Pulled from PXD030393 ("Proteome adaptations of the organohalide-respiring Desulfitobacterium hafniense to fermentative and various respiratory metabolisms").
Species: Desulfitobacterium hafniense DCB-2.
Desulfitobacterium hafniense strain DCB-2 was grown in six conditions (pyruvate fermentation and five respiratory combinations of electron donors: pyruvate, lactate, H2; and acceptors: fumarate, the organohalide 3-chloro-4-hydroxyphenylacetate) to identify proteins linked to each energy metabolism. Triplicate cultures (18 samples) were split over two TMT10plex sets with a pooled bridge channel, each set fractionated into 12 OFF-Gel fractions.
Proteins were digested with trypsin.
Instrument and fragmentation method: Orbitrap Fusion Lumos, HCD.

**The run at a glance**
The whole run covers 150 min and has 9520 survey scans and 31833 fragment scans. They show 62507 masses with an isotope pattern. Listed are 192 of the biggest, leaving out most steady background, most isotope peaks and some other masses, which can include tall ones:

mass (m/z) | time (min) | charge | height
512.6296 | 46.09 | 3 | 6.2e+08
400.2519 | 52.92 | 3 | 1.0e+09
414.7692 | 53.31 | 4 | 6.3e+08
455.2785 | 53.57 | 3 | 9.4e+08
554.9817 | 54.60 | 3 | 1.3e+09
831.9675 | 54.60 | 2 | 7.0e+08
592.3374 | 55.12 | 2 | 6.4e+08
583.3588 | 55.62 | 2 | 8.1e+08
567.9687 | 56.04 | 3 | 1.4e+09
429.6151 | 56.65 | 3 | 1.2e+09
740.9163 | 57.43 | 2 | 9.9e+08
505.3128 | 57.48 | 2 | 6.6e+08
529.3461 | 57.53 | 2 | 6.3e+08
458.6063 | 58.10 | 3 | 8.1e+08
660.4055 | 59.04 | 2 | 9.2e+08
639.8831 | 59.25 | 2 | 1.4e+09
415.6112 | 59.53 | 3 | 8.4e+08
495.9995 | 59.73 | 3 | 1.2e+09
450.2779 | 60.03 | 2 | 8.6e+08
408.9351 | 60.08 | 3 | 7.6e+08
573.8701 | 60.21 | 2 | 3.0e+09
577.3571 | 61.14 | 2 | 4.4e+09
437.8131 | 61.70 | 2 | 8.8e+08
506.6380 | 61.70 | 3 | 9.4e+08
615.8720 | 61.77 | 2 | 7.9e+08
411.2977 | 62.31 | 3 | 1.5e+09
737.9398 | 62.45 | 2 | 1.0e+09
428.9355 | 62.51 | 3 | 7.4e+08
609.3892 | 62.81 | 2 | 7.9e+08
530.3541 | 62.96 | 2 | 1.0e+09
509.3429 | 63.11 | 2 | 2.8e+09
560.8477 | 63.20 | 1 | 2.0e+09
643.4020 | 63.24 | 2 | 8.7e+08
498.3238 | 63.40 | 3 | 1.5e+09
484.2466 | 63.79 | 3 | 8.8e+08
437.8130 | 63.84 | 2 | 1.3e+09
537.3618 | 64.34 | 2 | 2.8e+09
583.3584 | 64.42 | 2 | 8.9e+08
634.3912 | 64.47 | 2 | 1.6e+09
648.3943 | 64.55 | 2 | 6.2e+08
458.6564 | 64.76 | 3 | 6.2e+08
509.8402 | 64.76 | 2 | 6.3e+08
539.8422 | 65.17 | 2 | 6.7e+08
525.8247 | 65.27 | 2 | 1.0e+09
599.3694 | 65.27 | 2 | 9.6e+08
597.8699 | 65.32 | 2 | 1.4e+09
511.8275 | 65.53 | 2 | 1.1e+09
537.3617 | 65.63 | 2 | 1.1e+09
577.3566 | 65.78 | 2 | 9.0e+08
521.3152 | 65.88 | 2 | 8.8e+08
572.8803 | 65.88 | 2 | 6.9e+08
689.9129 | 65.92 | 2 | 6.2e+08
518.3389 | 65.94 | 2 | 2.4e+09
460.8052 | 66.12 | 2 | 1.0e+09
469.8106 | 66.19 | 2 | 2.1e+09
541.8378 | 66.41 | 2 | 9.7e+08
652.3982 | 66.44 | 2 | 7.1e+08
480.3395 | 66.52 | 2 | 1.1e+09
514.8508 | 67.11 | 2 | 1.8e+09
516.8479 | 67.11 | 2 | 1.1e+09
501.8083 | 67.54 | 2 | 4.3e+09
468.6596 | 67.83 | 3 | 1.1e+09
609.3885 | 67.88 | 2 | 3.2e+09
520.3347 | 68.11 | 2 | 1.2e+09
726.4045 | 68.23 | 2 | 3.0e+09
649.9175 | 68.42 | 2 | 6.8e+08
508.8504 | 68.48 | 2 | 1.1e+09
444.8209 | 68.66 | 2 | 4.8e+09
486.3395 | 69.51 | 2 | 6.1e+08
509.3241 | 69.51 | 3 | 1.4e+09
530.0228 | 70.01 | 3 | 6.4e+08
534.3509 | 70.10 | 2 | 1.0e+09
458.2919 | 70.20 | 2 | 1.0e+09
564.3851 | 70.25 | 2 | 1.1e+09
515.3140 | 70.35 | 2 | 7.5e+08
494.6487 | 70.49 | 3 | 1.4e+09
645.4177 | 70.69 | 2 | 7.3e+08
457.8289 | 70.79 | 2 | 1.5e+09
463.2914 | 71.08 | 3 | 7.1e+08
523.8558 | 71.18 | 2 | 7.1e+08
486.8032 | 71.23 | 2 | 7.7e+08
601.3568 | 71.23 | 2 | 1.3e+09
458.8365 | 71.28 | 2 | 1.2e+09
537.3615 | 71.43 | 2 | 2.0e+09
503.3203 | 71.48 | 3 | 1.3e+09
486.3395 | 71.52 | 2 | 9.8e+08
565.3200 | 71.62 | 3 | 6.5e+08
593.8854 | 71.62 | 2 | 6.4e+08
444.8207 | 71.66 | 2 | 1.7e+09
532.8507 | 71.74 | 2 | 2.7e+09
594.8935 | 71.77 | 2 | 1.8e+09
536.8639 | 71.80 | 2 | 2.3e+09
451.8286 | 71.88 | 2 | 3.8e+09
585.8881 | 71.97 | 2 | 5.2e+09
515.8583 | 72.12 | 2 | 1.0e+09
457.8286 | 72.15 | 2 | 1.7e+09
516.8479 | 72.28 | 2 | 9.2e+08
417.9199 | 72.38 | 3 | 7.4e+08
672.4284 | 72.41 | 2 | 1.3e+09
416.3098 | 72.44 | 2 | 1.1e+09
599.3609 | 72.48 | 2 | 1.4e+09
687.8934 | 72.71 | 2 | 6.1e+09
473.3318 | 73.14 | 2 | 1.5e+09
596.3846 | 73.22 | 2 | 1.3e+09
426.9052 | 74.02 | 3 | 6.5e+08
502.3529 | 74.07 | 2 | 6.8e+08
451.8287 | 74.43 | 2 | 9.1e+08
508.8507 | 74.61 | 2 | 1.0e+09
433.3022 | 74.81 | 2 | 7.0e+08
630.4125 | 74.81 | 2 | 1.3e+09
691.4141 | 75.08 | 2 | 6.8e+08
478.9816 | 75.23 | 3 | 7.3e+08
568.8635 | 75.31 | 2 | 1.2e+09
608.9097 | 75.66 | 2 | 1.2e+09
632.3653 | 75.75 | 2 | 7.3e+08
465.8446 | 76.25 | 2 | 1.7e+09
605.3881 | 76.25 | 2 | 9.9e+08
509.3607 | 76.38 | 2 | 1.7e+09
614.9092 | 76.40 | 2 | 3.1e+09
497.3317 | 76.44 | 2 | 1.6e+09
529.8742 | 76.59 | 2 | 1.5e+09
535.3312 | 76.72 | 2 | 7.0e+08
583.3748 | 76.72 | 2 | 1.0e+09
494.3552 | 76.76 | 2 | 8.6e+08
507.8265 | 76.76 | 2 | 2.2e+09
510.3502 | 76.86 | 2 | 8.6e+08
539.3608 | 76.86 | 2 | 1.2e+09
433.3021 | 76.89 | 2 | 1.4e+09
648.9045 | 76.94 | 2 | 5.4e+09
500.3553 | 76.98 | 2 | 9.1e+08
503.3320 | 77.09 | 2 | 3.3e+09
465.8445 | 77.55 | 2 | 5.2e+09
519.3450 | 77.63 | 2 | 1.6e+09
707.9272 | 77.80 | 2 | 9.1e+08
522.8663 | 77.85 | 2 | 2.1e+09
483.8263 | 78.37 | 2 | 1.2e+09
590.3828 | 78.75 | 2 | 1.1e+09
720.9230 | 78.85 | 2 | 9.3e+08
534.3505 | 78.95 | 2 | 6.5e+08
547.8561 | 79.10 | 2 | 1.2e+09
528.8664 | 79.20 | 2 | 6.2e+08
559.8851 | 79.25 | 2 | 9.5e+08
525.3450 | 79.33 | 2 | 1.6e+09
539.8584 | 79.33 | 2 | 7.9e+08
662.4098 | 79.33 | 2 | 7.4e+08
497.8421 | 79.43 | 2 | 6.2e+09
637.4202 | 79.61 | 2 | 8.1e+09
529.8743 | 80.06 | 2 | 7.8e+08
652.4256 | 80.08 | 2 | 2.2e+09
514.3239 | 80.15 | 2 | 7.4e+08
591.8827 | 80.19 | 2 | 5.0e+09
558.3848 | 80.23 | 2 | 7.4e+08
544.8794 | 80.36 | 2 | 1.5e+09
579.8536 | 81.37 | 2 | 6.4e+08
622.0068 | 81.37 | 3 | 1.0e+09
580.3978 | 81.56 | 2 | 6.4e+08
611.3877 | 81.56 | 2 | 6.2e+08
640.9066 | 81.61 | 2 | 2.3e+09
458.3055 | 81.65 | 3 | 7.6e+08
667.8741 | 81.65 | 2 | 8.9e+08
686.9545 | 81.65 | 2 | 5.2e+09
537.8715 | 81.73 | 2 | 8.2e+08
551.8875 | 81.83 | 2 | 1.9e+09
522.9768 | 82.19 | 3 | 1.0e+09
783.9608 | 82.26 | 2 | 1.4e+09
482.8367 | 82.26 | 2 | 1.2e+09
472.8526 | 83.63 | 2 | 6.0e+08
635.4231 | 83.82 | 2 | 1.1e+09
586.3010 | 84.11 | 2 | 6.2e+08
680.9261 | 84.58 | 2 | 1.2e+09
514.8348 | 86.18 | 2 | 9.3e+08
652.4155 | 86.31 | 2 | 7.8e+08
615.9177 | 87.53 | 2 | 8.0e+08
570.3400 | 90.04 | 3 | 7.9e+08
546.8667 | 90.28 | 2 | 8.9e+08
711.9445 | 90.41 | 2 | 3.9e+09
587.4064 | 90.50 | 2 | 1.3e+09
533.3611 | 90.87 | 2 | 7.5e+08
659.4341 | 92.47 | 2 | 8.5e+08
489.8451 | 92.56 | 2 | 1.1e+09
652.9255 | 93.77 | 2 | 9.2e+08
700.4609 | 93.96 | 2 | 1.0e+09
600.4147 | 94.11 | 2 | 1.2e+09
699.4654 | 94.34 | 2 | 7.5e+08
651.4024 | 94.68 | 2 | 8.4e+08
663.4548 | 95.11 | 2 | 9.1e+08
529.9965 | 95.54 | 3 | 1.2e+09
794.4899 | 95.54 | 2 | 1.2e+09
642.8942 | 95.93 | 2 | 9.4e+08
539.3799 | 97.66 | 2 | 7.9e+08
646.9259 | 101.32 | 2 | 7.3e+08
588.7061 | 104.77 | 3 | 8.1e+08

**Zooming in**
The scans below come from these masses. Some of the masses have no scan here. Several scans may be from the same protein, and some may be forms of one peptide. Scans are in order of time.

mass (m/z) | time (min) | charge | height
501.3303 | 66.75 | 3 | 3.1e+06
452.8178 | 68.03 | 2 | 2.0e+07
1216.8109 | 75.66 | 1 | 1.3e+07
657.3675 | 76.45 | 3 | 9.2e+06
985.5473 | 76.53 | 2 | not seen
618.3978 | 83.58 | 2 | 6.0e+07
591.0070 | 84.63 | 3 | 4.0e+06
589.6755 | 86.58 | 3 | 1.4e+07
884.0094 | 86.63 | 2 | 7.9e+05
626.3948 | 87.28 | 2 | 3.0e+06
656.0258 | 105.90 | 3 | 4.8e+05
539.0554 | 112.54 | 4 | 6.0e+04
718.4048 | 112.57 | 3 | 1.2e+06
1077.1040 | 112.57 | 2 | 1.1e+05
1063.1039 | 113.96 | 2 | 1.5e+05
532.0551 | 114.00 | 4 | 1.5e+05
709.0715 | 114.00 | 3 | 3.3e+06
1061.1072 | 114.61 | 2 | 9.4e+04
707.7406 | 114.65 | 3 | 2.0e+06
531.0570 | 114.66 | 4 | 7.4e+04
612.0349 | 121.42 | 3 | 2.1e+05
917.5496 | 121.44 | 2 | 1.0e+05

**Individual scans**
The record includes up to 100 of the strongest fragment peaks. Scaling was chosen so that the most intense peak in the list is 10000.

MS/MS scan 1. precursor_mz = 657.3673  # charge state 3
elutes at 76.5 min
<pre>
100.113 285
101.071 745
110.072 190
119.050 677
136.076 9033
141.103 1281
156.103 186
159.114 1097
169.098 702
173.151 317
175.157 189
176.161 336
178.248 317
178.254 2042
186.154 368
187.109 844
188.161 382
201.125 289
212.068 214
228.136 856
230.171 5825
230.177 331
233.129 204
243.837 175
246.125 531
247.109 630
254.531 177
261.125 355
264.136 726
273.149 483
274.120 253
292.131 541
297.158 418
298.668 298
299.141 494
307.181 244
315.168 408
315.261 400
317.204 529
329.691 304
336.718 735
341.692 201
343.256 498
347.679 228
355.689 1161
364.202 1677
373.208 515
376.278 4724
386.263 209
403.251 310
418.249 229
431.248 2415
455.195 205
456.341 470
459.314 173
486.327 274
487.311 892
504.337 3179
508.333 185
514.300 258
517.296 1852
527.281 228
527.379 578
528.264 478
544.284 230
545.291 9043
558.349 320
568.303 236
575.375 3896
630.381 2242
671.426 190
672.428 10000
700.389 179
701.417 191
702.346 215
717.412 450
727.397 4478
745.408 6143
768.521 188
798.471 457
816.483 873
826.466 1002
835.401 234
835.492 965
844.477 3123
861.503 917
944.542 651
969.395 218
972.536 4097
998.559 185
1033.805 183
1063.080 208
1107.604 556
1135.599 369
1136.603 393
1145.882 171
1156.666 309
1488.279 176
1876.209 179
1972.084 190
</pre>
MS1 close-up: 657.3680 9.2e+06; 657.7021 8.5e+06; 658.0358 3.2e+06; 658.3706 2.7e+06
Ion assignments: 376.278 y(1) +K(tmt); 504.337 y(2) +Q; 575.375 y(3) +A; 672.428 y(4) +P; 336.718 y(4)^2; 835.492 y(5) +Y; 418.249 y(5)^2; 998.559 y(6) +Y; 317.204 b(1) +(tmt)-S; 431.248 b(2) +N; 545.291 b(3) +N; 745.408 b(5) +IS; 844.477 b(6) +V; 972.536 b(7) +Q; 1135.599 b(8) +Y; 486.327 y(2)-H2O; 487.311 y(2)-NH3; 558.349 y(3)-NH3; 527.281 b(3)-H2O; 528.264 b(3)-NH3; 727.397 b(5)-H2O; 826.466 b(6)-H2O; 403.251 a(2); 517.296 a(3); 717.412 a(5); 816.483 a(6); 944.542 a(7); 1107.604 a(8); 141.103 int. PA-CO; 159.114 int. SV-CO; 169.098 int. PA; 187.109 int. SV; 201.125 int. IS; 228.136 int. NI; 233.129 int. YP-CO; 261.125 int. YP; 264.136 int. QY-CO; 292.131 int. QY; 297.158 int. PAQ; 315.168 int. NIS; 455.195 int. QYY; 101.071 Imm-Q; 136.076 Imm-Y; 230.171 tag ion; 1136.603 b(8) isotope
Rank 1: (tmt)-SNNISVQYYPAQK(tmt)
Estimated probability: 99%

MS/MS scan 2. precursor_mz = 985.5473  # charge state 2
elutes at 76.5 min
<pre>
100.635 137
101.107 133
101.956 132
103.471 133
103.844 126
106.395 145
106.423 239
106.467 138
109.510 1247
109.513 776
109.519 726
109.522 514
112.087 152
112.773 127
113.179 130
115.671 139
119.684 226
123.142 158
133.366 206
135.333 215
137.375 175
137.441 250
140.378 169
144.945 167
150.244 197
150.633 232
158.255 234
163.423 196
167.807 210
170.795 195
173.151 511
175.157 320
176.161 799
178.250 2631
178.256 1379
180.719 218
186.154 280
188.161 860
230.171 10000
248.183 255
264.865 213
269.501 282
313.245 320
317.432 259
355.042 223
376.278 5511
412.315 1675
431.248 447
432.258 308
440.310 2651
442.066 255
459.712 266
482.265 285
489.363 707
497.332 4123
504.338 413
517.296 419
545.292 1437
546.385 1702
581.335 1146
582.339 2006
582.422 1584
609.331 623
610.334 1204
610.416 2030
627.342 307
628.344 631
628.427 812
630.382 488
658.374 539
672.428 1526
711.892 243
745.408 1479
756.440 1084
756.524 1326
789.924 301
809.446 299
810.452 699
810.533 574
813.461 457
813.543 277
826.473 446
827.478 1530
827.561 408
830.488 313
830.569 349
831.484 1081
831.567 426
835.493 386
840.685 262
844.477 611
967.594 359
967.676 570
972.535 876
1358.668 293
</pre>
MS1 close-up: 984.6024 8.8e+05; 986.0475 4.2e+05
The same neutral mass as scan 1, at another charge and at about the same time. Recurring here: scan 1's b(3), b(5), b(6), b(7), y(1), y(2), y(4) and y(5).
Ion assignments: 376.278 y(1) +K(tmt); 504.338 y(2) +Q; 672.428 y(4) +PA; 835.493 y(5) +Y; 431.248 b(2) +(tmt)-SN; 545.292 b(3) +N; 658.374 b(4) +I; 745.408 b(5) +S; 844.477 b(6) +V; 972.535 b(7) +Q; 826.473 b(6)-H2O; 517.296 a(3); 630.382 a(4); 230.171 tag ion
Rank 1: (tmt)-SNNISVQYYPAQK(tmt)
Estimated probability: 99%

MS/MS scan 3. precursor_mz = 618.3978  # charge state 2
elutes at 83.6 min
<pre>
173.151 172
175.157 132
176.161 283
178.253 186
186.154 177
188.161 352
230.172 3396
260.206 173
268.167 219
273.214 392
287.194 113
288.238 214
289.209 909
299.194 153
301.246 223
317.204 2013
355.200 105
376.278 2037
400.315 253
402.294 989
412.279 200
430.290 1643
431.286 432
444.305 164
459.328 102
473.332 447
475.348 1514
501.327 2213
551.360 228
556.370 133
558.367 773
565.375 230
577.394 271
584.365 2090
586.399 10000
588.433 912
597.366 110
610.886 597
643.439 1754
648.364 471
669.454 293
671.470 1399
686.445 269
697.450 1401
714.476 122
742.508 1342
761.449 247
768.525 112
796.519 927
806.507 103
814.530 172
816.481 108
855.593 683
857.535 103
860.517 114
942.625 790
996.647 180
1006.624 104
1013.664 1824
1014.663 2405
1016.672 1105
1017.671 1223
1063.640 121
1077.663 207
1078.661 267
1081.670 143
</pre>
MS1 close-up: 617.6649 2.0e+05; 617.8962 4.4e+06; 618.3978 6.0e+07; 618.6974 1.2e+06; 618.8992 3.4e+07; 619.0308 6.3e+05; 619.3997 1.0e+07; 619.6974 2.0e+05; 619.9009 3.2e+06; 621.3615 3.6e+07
Ion assignments: 376.278 y(1) +K(tmt); 475.348 y(2) +V; 588.433 y(3) +I; 806.507 y(5) +AM(ox); 317.204 b(1) +(tmt)-S; 430.290 b(2) +L; 501.327 b(3) +A; 648.364 b(4) +M(ox); 761.449 b(5) +I; 860.517 b(6) +V; 671.470 y(4)-CH4SO; 742.508 y(5)-CH4SO; 855.593 y(6)-CH4SO; 412.279 b(2)-H2O; 584.365 b(4)-CH4SO; 697.450 b(5)-CH4SO; 796.519 b(6)-CH4SO; 289.209 a(1); 402.294 a(2); 473.332 a(3); 586.399 precursor-CH4SO^2; 230.172 tag ion
Rank 1: (tmt)-SLAM(ox)IVK(tmt)
Estimated probability: 99%

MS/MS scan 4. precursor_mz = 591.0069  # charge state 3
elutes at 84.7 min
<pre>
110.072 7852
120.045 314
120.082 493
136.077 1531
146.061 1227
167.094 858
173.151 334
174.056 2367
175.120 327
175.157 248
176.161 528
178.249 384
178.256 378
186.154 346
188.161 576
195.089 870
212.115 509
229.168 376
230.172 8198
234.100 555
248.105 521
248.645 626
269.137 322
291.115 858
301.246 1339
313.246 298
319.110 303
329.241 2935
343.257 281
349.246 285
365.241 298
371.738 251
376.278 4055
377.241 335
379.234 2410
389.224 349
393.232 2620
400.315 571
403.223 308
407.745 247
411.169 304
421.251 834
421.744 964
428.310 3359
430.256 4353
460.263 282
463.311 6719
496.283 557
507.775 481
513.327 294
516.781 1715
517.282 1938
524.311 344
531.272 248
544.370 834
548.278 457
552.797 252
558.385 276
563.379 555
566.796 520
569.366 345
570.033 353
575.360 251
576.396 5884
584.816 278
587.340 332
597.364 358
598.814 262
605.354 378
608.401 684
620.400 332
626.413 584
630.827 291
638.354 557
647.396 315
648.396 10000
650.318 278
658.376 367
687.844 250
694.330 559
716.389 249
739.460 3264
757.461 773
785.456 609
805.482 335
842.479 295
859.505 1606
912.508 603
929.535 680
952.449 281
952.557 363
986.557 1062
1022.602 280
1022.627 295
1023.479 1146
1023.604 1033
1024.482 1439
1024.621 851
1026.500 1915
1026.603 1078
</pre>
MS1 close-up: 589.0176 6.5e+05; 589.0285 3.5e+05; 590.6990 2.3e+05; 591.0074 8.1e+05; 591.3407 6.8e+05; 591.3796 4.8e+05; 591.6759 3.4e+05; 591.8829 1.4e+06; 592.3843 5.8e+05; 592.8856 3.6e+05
Ion assignments: 376.278 y(1) +K(tmt); 463.311 y(2) +S; 576.396 y(3) +L; 739.460 y(4) +Y; 929.535 y(5) +W(kyn); 986.557 y(6) +G; 329.241 b(1) +(tmt)-V; 428.310 b(2) +V; 648.396 b(4) +YG; 785.456 b(5) +H; 393.232 b(5)^2; 842.479 b(6) +G; 421.744 b(6)^2; 516.781 b(7)^2 +W(kyn); 558.385 y(3)-H2O; 912.508 y(5)-NH3; 507.775 b(7)-H2O^2; 301.246 a(1); 400.315 a(2); 563.379 a(3); 620.400 a(4); 757.461 a(5); 167.094 int. GH-CO; 195.089 int. GH; 248.105 int. GW(kyn); 411.169 int. GW(kyn)Y; 110.072 Imm-H; 136.077 Imm-Y; 230.172 tag ion; 517.282 b(7)^2 isotope
Rank 1: (tmt)-VVYGHGW(kyn)YLSK(tmt)
Estimated probability: 90%

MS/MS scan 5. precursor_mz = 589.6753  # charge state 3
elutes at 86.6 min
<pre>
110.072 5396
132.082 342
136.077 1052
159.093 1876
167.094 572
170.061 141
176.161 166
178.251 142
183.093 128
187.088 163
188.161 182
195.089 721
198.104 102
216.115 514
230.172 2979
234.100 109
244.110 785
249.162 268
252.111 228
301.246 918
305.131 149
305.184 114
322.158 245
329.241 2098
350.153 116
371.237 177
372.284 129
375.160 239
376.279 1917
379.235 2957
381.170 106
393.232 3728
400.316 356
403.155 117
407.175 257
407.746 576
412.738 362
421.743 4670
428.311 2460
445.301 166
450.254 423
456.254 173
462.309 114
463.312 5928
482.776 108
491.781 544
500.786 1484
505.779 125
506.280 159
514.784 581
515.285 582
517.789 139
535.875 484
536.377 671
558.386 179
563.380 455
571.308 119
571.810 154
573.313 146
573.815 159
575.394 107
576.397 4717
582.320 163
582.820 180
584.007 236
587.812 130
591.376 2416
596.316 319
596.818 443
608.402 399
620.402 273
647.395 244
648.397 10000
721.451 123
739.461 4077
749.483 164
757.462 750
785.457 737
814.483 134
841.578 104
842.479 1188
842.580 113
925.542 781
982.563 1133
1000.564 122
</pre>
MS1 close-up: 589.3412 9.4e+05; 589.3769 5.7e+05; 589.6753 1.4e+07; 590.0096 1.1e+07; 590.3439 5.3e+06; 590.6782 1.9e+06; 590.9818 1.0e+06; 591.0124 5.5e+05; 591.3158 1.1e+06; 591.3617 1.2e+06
Relative to scan 4, the neutral mass is about 3.99 Da lighter. Shared peaks include that scan's b(5), b(5)^2, b(6), b(6)^2, y(1), y(2), y(3) and y(4). Moved by the same mass, divided by the ion's charge: that scan's b(7)^2 to 514.784, y(5) to 925.542, y(6) to 982.563.
Ion assignments: 376.279 y(1) +K(tmt); 463.312 y(2) +S; 576.397 y(3) +L; 739.461 y(4) +Y; 925.542 y(5) +W; 982.563 y(6) +G; 491.781 y(6)^2; 329.241 b(1) +(tmt)-V; 428.311 b(2) +V; 591.376 b(3) +Y; 648.397 b(4) +G; 785.457 b(5) +H; 393.232 b(5)^2; 842.479 b(6) +G; 421.743 b(6)^2; 514.784 b(7)^2 +W; 596.316 b(8)^2 +Y; 445.301 y(2)-H2O; 558.386 y(3)-H2O; 721.451 y(4)-H2O; 482.776 y(6)-H2O^2; 412.738 b(6)-H2O^2; 505.779 b(7)-H2O^2; 301.246 a(1); 400.316 a(2); 563.380 a(3); 620.402 a(4); 757.462 a(5); 814.483 a(6); 167.094 int. GH-CO; 195.089 int. GH; 216.115 int. GW-CO; 244.110 int. GW; 252.111 int. GHG; 322.158 int. WY-CO; 350.153 int. WY; 381.170 int. HGW; 407.175 int. GWY; 110.072 Imm-H; 136.077 Imm-Y; 159.093 Imm-W; 230.172 tag ion; 506.280 b(7)-H2O^2 isotope; 515.285 b(7)^2 isotope; 596.818 b(8)^2 isotope
Rank 1: (tmt)-VVYGHGWYLSK(tmt)
Estimated probability: 99%

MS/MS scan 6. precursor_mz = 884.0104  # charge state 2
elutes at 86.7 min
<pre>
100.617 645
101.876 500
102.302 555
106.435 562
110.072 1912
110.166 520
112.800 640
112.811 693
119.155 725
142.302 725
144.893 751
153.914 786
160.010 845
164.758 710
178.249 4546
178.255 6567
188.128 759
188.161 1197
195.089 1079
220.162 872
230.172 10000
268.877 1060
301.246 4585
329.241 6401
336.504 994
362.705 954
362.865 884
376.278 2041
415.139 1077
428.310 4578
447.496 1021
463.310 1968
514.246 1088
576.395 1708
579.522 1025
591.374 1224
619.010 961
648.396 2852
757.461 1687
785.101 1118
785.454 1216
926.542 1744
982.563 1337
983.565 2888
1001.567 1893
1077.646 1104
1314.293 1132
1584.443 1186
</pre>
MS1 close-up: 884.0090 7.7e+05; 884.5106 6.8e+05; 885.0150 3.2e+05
The same neutral mass as scan 5, at another charge and at about the same time. The peaks in common include scan 5's b(2), b(3), b(4), b(5), y(1), y(2), y(3) and y(6).
Ion assignments: 376.278 y(1) +K(tmt); 463.310 y(2) +S; 576.395 y(3) +L; 982.563 y(6) +GWY; 329.241 b(1) +(tmt)-V; 428.310 b(2) +V; 591.374 b(3) +Y; 648.396 b(4) +G; 785.454 b(5) +H; 301.246 a(1); 757.461 a(5); 110.072 Imm-H; 230.172 tag ion
Rank 1: (tmt)-VVYGHGWYLSK(tmt)
Estimated probability: 99%

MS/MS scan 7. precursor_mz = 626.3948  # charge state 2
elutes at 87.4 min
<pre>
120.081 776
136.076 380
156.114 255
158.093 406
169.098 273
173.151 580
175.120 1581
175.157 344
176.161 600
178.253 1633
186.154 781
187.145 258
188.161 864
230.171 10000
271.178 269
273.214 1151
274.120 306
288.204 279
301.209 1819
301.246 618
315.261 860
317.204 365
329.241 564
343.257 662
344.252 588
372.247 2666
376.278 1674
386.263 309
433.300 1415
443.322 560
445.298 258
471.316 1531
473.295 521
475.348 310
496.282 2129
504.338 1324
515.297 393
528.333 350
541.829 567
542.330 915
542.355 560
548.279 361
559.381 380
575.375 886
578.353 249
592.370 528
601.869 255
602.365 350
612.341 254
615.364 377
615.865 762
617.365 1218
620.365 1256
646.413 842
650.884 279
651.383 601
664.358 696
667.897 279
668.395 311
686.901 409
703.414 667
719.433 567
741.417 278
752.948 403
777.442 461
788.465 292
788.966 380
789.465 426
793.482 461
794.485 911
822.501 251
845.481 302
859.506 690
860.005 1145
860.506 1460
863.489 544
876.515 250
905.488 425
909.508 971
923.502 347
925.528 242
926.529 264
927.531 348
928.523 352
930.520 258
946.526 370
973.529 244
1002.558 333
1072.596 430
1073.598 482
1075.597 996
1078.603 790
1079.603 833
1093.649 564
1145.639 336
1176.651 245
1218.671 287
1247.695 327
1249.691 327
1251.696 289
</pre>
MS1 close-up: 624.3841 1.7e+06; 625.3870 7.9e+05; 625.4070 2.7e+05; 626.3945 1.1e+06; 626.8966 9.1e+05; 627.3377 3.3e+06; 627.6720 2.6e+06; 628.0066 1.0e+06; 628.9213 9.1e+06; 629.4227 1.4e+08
Ion assignments: 376.278 y(1) +K(tmt); 475.348 y(2) +V; 822.501 y(5) +AM(diox)I; 317.204 b(1) +(tmt)-S; 664.358 b(4) +LAM(diox); 777.442 b(5) +I; 876.515 b(6) +V; 230.171 tag ion
Rank 1: (tmt)-SLAM(diox)IVK(tmt)
Estimated probability: 40%

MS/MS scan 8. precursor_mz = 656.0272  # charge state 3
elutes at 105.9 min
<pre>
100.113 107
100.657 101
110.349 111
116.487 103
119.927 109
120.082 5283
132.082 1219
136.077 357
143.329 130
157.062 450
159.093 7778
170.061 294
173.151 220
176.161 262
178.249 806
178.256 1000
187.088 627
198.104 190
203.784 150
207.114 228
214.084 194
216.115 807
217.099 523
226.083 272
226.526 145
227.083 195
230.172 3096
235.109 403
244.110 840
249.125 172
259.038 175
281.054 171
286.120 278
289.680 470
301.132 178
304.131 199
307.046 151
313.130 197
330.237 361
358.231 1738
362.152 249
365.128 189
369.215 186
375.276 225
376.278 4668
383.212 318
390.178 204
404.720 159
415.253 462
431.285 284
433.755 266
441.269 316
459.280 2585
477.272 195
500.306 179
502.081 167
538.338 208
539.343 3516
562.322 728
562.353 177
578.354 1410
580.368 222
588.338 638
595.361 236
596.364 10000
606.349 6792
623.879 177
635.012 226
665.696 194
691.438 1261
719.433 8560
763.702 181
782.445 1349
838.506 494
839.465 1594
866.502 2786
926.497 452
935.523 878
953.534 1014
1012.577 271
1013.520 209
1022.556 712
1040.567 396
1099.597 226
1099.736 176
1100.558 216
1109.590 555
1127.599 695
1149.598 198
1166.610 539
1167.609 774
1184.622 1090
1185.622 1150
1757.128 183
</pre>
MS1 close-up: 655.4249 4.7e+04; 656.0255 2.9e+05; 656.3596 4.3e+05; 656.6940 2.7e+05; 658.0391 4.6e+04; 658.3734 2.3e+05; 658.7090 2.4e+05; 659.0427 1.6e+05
Ion assignments: 376.278 y(1) +K(tmt); 539.343 y(2) +Y; 596.364 y(3) +G; 782.445 y(4) +W; 839.465 y(5) +G; 926.497 y(6) +S; 1100.558 y(8) +SS; 358.231 b(1) +(tmt)-Q; 459.280 b(2) +T; 606.349 b(3) +F; 719.433 b(4) +I; 866.502 b(5) +F; 953.534 b(6) +S; 1040.567 b(7) +S; 1127.599 b(8) +S; 1184.622 b(9) +G; 383.212 y(4)-NH3^2; 441.269 b(2)-H2O; 588.338 b(3)-H2O; 935.523 b(6)-H2O; 1022.556 b(7)-H2O; 1109.590 b(8)-H2O; 1166.610 b(9)-H2O; 330.237 a(1); 431.285 a(2); 578.354 a(3); 691.438 a(4); 838.506 a(5); 1012.577 a(7); 1099.597 a(8); 207.114 int. FS-CO; 216.115 int. GW-CO; 217.099 int. FS-H2O; 235.109 int. FS; 244.110 int. GW; 249.125 int. TF; 301.132 int. GWG; 120.082 Imm-F; 136.077 Imm-Y; 159.093 Imm-W; 230.172 tag ion; 1167.609 b(9)-H2O isotope; 1185.622 b(9) isotope
Rank 1: (tmt)-QTFIFSSSGWGYK(tmt)
Estimated probability: 99%

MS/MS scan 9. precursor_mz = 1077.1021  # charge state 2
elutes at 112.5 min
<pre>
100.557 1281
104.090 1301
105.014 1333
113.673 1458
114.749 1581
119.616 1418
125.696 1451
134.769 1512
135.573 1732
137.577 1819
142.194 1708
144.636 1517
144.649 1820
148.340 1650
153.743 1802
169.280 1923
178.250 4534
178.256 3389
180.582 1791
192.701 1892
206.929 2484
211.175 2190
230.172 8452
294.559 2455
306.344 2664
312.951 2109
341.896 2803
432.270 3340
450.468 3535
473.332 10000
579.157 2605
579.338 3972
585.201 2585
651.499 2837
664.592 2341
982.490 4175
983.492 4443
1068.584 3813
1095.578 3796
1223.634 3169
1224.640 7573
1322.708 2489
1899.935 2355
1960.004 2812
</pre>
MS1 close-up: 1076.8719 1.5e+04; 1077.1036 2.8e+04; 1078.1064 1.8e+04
Ion assignments: 473.332 y(2) +PK(tmt); 432.270 b(2) +(tmt)-TT; 579.338 b(3) +F; 982.490 b(6) +QW(diox)G; 1095.578 b(7) +I; 1223.634 b(8) +Q; 1322.708 b(9) +V; 1068.584 precursor-NH3^2; 230.172 tag ion; 983.492 b(6) isotope
Rank 1: (tmt)-TTFQW(diox)GIQVPFNPK(tmt)
Estimated probability: 85%

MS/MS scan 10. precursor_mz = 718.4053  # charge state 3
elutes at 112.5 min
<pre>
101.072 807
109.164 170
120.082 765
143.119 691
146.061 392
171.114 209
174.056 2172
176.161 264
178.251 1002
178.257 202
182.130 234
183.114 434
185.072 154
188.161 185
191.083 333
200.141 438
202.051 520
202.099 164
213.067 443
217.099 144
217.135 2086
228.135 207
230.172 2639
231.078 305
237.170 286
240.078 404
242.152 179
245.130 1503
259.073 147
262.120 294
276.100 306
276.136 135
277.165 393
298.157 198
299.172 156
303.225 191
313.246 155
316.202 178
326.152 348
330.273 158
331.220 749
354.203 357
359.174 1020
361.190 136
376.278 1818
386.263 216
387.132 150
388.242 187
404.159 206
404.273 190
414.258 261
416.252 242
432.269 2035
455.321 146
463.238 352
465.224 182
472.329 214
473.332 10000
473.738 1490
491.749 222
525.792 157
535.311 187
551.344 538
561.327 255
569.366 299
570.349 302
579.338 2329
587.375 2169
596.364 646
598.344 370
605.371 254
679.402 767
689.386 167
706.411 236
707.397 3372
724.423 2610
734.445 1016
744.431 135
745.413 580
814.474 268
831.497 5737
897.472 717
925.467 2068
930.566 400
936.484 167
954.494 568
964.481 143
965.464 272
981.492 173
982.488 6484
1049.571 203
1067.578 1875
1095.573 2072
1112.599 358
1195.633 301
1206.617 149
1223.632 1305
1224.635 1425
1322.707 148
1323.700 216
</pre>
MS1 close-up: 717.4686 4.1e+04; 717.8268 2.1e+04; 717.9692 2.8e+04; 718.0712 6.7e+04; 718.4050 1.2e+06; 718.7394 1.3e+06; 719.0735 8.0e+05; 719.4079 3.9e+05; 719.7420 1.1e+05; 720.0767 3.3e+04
Same neutral mass as scan 9, in a different charge state and at about the same time. Recurring here: that scan's b(2), b(3), b(6), b(7), b(8), b(9) and y(2).
Ion assignments: 376.278 y(1) +K(tmt); 473.332 y(2) +P; 237.170 y(2)^2; 587.375 y(3) +N; 734.445 y(4) +F; 831.497 y(5) +P; 416.252 y(5)^2; 930.566 y(6) +V; 331.220 b(1) +(tmt)-T; 432.269 b(2) +T; 579.338 b(3) +F; 707.397 b(4) +Q; 925.467 b(5) +W(diox); 982.488 b(6) +G; 1095.573 b(7) +I; 1223.632 b(8) +Q; 1322.707 b(9) +V; 455.321 y(2)-H2O; 569.366 y(3)-H2O; 570.349 y(3)-NH3; 814.474 y(5)-NH3; 414.258 b(2)-H2O; 561.327 b(3)-H2O; 689.386 b(4)-H2O; 964.481 b(6)-H2O; 965.464 b(6)-NH3; 1206.617 b(8)-NH3; 303.225 a(1); 404.273 a(2); 551.344 a(3); 679.402 a(4); 897.472 a(5); 954.494 a(6); 1067.578 a(7); 1195.633 a(8); 143.119 int. GI-CO; 171.114 int. GI; 200.141 int. QV-CO; 217.135 int. PF-CO; 228.135 int. QV; 242.152 int. IQ; 245.130 int. PF; 262.120 int. FN; 276.100 int. W(diox)G; 276.136 int. FQ; 299.172 int. GIQ; 359.174 int. PFN; 404.159 int. QW(diox)G; 101.072 Imm-Q; 120.082 Imm-F; 230.172 tag ion; 1224.635 b(8) isotope; 1323.700 b(9) isotope
Rank 1: (tmt)-TTFQW(diox)GIQVPFNPK(tmt)
Estimated probability: 90%

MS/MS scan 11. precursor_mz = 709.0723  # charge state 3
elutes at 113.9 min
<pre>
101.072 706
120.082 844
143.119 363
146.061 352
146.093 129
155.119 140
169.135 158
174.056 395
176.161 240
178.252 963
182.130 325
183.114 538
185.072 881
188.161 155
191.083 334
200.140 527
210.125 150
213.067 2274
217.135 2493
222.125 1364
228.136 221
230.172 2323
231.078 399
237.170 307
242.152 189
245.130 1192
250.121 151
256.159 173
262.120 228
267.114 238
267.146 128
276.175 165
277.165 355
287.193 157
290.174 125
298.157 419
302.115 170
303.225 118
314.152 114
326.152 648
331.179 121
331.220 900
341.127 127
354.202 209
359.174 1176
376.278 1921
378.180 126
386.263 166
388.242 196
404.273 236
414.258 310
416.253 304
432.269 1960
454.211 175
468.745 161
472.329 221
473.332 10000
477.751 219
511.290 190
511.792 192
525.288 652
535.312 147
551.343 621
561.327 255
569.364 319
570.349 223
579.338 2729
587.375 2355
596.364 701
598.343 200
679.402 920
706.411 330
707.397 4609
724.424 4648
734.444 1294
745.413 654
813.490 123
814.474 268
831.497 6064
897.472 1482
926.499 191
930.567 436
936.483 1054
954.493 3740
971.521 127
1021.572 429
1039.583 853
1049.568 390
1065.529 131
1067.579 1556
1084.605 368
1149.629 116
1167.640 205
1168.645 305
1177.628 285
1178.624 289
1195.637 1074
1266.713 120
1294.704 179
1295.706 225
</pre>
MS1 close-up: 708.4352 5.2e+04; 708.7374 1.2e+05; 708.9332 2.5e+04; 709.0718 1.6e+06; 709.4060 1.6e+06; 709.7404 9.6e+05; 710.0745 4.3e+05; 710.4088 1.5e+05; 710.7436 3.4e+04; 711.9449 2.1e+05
Relative to scan 9, this peptide measures about 27.99 Da lighter. The peaks in common include scan 9's b(2), b(3) and y(2). Shifted by that mass: scan 9's b(6) to 954.493, b(7) to 1067.579, b(8) to 1195.637, b(9) to 1294.704.
Ion assignments: 376.278 y(1) +K(tmt); 473.332 y(2) +P; 237.170 y(2)^2; 587.375 y(3) +N; 734.444 y(4) +F; 831.497 y(5) +P; 416.253 y(5)^2; 930.567 y(6) +V; 331.220 b(1) +(tmt)-T; 432.269 b(2) +T; 579.338 b(3) +F; 707.397 b(4) +Q; 897.472 b(5) +W(kyn); 954.493 b(6) +G; 1067.579 b(7) +I; 1195.637 b(8) +Q; 1294.704 b(9) +V; 569.364 y(3)-H2O; 570.349 y(3)-NH3; 814.474 y(5)-NH3; 414.258 b(2)-H2O; 561.327 b(3)-H2O; 936.483 b(6)-H2O; 1049.568 b(7)-H2O; 1177.628 b(8)-H2O; 303.225 a(1); 404.273 a(2); 551.343 a(3); 679.402 a(4); 926.499 a(6); 1039.583 a(7); 1167.640 a(8); 1266.713 a(9); 200.140 int. QV-CO; 217.135 int. PF-CO; 228.136 int. QV; 242.152 int. IQ; 245.130 int. PF; 262.120 int. FN; 359.174 int. PFN; 101.072 Imm-Q; 120.082 Imm-F; 230.172 tag ion; 1178.624 b(8)-H2O isotope; 1295.706 b(9) isotope
Rank 1: (tmt)-TTFQW(kyn)GIQVPFNPK(tmt)
Estimated probability: 90%

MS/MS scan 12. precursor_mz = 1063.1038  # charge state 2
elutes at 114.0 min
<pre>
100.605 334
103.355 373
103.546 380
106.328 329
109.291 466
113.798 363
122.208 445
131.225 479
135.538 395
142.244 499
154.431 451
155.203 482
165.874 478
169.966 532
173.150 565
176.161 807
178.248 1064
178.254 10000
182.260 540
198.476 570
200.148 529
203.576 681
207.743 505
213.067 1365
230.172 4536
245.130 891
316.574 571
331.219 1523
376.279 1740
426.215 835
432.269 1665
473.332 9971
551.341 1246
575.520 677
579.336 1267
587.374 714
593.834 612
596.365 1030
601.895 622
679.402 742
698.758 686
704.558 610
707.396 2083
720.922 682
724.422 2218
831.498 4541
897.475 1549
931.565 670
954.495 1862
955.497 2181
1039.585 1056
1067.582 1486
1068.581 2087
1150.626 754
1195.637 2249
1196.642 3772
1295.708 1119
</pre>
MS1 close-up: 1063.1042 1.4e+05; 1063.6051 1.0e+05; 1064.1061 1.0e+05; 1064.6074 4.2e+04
The same neutral mass as scan 11, in a different charge state and at about the same time. Shared peaks include scan 11's b(5), b(6), b(7), b(8), y(1), y(2), y(3) and y(5).
Ion assignments: 376.279 y(1) +K(tmt); 473.332 y(2) +P; 587.374 y(3) +N; 831.498 y(5) +PF; 331.219 b(1) +(tmt)-T; 432.269 b(2) +T; 579.336 b(3) +F; 707.396 b(4) +Q; 897.475 b(5) +W(kyn); 954.495 b(6) +G; 1067.582 b(7) +I; 1195.637 b(8) +Q; 551.341 a(3); 679.402 a(4); 1039.585 a(7); 230.172 tag ion; 955.497 b(6) isotope
Rank 1: (tmt)-TTFQW(kyn)GIQVPFNPK(tmt)
Estimated probability: 90%

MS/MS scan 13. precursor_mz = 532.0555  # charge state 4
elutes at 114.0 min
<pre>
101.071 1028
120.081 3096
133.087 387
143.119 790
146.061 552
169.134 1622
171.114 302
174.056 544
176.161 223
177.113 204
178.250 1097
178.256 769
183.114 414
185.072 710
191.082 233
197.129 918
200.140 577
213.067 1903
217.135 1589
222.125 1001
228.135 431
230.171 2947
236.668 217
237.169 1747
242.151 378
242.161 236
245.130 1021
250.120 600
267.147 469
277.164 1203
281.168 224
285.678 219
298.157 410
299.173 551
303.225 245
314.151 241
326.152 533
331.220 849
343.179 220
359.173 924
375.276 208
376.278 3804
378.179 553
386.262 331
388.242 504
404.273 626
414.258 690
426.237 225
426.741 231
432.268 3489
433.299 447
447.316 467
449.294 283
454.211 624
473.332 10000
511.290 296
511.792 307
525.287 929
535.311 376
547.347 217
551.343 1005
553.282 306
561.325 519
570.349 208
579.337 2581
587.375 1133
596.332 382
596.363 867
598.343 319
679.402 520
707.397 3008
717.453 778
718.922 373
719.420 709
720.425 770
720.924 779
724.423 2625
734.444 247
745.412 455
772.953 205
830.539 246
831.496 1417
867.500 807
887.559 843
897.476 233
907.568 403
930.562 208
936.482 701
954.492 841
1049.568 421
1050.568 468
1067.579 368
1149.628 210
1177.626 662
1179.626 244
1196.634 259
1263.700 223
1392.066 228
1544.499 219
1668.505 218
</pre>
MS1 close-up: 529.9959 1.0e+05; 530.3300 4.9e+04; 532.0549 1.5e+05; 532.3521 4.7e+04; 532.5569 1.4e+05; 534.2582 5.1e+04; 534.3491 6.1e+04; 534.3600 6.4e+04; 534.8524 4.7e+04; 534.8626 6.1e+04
Same neutral mass as scan 12, at another charge and at about the same time. Shared peaks include scan 12's b(4), b(5), b(6), b(7), y(1), y(2), y(3) and y(5).
Ion assignments: 376.278 y(1) +K(tmt); 473.332 y(2) +P; 237.169 y(2)^2; 587.375 y(3) +N; 734.444 y(4) +F; 831.496 y(5) +P; 930.562 y(6) +V; 331.220 b(1) +(tmt)-T; 432.268 b(2) +T; 579.337 b(3) +F; 707.397 b(4) +Q; 897.476 b(5) +W(kyn); 954.492 b(6) +G; 1067.579 b(7) +I; 570.349 y(3)-NH3; 285.678 y(3)-NH3^2; 414.258 b(2)-H2O; 561.325 b(3)-H2O; 936.482 b(6)-H2O; 1049.568 b(7)-H2O; 1177.626 b(8)-H2O; 303.225 a(1); 404.273 a(2); 551.343 a(3); 679.402 a(4); 143.119 int. GI-CO; 169.134 int. VP-CO; 171.114 int. GI; 197.129 int. VP; 200.140 int. QV-CO; 217.135 int. PF-CO; 228.135 int. QV; 242.151 int. IQ; 245.130 int. PF; 299.173 int. GIQ; 359.173 int. PFN; 101.071 Imm-Q; 120.081 Imm-F; 230.171 tag ion; 1050.568 b(7)-H2O isotope
Rank 1: (tmt)-TTFQW(kyn)GIQVPFNPK(tmt)
Estimated probability: 90%

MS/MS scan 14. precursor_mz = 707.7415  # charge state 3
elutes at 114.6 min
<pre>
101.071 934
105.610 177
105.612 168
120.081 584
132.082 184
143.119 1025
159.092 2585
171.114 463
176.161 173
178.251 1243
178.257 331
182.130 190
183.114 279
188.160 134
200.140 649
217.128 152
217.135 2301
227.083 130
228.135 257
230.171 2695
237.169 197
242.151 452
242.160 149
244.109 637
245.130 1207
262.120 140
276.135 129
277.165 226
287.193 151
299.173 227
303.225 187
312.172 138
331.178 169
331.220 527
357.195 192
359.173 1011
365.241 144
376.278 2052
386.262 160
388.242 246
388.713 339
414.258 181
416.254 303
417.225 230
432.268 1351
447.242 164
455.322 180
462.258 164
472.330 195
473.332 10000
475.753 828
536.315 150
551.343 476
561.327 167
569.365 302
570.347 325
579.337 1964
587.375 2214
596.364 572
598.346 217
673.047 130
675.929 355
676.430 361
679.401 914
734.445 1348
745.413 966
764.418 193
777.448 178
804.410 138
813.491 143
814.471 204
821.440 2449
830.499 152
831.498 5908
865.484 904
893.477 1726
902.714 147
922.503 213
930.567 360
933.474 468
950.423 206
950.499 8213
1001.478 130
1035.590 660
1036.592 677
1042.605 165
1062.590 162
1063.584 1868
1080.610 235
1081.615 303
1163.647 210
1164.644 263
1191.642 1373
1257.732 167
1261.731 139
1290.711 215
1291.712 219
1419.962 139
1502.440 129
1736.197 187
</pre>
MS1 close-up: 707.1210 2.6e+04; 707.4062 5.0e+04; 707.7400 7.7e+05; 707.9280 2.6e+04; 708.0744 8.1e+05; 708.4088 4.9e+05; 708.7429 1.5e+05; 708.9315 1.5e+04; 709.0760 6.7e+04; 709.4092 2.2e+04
Against scan 13, this peptide measures about 3.99 Da lighter. Recurring here: scan 13's b(3), y(1), y(2), y(2)^2, y(3), y(4), y(5) and y(6). Shifted by that mass: scan 13's b(5) to 893.477, b(6) to 950.499, b(7) to 1063.584.
Ion assignments: 376.278 y(1) +K(tmt); 473.332 y(2) +P; 237.169 y(2)^2; 587.375 y(3) +N; 734.445 y(4) +F; 831.498 y(5) +P; 416.254 y(5)^2; 930.567 y(6) +V; 331.220 b(1) +(tmt)-T; 432.268 b(2) +T; 579.337 b(3) +F; 893.477 b(5) +QW; 950.499 b(6) +G; 1063.584 b(7) +I; 1191.642 b(8) +Q; 1290.711 b(9) +V; 455.322 y(2)-H2O; 569.365 y(3)-H2O; 570.347 y(3)-NH3; 814.471 y(5)-NH3; 414.258 b(2)-H2O; 561.327 b(3)-H2O; 933.474 b(6)-NH3; 303.225 a(1); 551.343 a(3); 865.484 a(5); 922.503 a(6); 1035.590 a(7); 1163.647 a(8); 143.119 int. GI-CO; 171.114 int. GI; 200.140 int. QV-CO; 217.135 int. PF-CO; 228.135 int. QV; 242.151 int. IQ; 244.109 int. WG; 245.130 int. PF; 262.120 int. FN; 276.135 int. FQ; 299.173 int. GIQ; 357.195 int. WGI; 359.173 int. PFN; 101.071 Imm-Q; 120.081 Imm-F; 159.092 Imm-W; 230.171 tag ion; 1036.592 a(7) isotope; 1164.644 a(8) isotope; 1291.712 b(9) isotope
Rank 1: (tmt)-TTFQWGIQVPFNPK(tmt)
Estimated probability: 99%

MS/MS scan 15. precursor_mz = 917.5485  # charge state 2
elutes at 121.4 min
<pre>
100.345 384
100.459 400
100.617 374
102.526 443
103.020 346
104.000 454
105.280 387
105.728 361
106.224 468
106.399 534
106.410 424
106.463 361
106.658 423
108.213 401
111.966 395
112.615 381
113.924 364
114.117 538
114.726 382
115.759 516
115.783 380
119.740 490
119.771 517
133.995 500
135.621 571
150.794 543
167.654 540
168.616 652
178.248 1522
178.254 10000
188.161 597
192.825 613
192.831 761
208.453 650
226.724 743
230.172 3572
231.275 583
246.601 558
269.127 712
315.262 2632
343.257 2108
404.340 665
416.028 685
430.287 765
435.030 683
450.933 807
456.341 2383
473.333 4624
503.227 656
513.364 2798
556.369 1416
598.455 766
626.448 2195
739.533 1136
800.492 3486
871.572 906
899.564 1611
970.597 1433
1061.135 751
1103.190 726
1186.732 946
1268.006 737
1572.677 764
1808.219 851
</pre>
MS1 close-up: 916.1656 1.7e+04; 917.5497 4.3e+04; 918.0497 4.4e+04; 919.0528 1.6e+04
Ion assignments: 473.333 y(2) +PK(tmt); 343.257 b(1) +(tmt)-I; 456.341 b(2) +L; 513.364 b(3) +G; 626.448 b(4) +I; 739.533 b(5) +L; 899.564 b(6) +C(cam); 970.597 b(7) +A; 556.369 y(3)-CH4SO; 800.492 y(5)-CH4SO; 315.262 a(1); 598.455 a(4); 871.572 a(6); 230.172 tag ion
Rank 1: (tmt)-ILGILC(cam)APFM(ox)PK(tmt)
Estimated probability: 99%

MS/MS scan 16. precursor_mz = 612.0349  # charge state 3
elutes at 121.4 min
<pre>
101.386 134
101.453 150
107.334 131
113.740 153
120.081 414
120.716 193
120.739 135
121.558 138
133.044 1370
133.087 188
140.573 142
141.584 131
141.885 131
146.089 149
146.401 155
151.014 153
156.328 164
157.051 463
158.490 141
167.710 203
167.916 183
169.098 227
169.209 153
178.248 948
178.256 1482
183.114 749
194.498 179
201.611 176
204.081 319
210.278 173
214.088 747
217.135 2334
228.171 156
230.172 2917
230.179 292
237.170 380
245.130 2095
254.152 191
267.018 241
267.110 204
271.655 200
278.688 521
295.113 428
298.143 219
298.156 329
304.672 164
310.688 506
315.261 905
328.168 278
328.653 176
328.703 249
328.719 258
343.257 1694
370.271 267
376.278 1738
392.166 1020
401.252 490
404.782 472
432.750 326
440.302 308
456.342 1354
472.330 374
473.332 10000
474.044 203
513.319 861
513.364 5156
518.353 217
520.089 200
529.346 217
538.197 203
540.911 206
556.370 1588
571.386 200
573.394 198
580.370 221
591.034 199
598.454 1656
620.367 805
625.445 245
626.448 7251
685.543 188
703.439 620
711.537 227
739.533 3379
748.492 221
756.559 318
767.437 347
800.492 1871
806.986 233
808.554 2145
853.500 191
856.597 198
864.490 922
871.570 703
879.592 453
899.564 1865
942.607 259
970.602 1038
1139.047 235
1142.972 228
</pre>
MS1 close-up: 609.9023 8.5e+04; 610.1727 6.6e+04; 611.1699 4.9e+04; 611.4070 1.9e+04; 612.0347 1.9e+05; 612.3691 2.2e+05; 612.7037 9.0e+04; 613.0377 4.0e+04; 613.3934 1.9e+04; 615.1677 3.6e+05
The same neutral mass as scan 15, at another charge and at about the same time. The peaks in common include that scan's b(1), b(2), b(3), b(4), b(5), b(6), b(7) and y(2).
Ion assignments: 376.278 y(1) +K(tmt); 473.332 y(2) +P; 237.170 y(2)^2; 620.367 y(3) +M(ox); 310.688 y(3)^2; 767.437 y(4) +F; 864.490 y(5) +P; 432.750 y(5)^2; 343.257 b(1) +(tmt)-I; 456.342 b(2) +L; 513.364 b(3) +G; 626.448 b(4) +I; 739.533 b(5) +L; 899.564 b(6) +C(cam); 970.602 b(7) +A; 556.370 y(3)-CH4SO; 278.688 y(3)-CH4SO^2; 703.439 y(4)-CH4SO; 800.492 y(5)-CH4SO; 315.261 a(1); 598.454 a(4); 711.537 a(5); 871.570 a(6); 942.607 a(7); 169.098 int. AP; 217.135 int. PF-CO; 245.130 int. PF; 295.113 int. FM(ox); 392.166 int. PFM(ox); 120.081 Imm-F; 133.044 Imm-C(cam); 230.172 tag ion
Rank 1: (tmt)-ILGILC(cam)APFM(ox)PK(tmt)
Estimated probability: 99%

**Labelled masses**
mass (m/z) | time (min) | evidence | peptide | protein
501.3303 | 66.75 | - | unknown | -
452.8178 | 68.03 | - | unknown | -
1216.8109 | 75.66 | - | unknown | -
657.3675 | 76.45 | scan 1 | (tmt)-SNNISVQYYPAQK(tmt) | phospholipase D (B8FYT7)
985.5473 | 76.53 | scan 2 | (tmt)-SNNISVQYYPAQK(tmt) | phospholipase D (B8FYT7)
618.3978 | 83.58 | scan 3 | (tmt)-SLAM(ox)IVK(tmt) | metG
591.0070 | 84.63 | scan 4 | (tmt)-VVYGHGW(kyn)YLSK(tmt) | metG
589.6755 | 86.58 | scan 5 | (tmt)-VVYGHGWYLSK(tmt) | metG
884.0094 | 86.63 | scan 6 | (tmt)-VVYGHGWYLSK(tmt) | metG
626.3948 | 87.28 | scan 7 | (tmt)-SLAM(diox)IVK(tmt) (only a guess) | metG, if the peptide is right
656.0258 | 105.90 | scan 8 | (tmt)-QTFIFSSSGWGYK(tmt) | phospholipase D (B8FYT7)
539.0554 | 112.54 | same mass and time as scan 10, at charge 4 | (tmt)-TTFQW(diox)GIQVPFNPK(tmt) | metG
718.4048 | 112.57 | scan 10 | (tmt)-TTFQW(diox)GIQVPFNPK(tmt) | metG
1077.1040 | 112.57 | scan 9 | (tmt)-TTFQW(diox)GIQVPFNPK(tmt) | metG
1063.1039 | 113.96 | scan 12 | (tmt)-TTFQW(kyn)GIQVPFNPK(tmt) | metG
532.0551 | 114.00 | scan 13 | (tmt)-TTFQW(kyn)GIQVPFNPK(tmt) | metG
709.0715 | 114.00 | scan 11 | (tmt)-TTFQW(kyn)GIQVPFNPK(tmt) | metG
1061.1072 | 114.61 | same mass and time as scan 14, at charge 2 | (tmt)-TTFQWGIQVPFNPK(tmt) | metG
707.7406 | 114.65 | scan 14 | (tmt)-TTFQWGIQVPFNPK(tmt) | metG
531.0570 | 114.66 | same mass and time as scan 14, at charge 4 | (tmt)-TTFQWGIQVPFNPK(tmt) | metG
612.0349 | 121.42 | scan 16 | (tmt)-ILGILC(cam)APFM(ox)PK(tmt) | metG
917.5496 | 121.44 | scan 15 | (tmt)-ILGILC(cam)APFM(ox)PK(tmt) | metG

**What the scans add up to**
- Scans 1, 2 and 8: 2 peptides of phospholipase D (Dhaf_2987, B8FYT7). These scans cover residues 111-123 and 295-307 of its 349 residues.
- Scans 3, 4, 5, 6, 9, 10, 11, 12, 13, 14, 15 and 16: 4 peptides of Methionine--tRNA ligase (metG, B8FY31). These scans cover residues 206-219, 281-291, 358-364 and 452-463 of its 647 residues. Scan 7 may belong here too.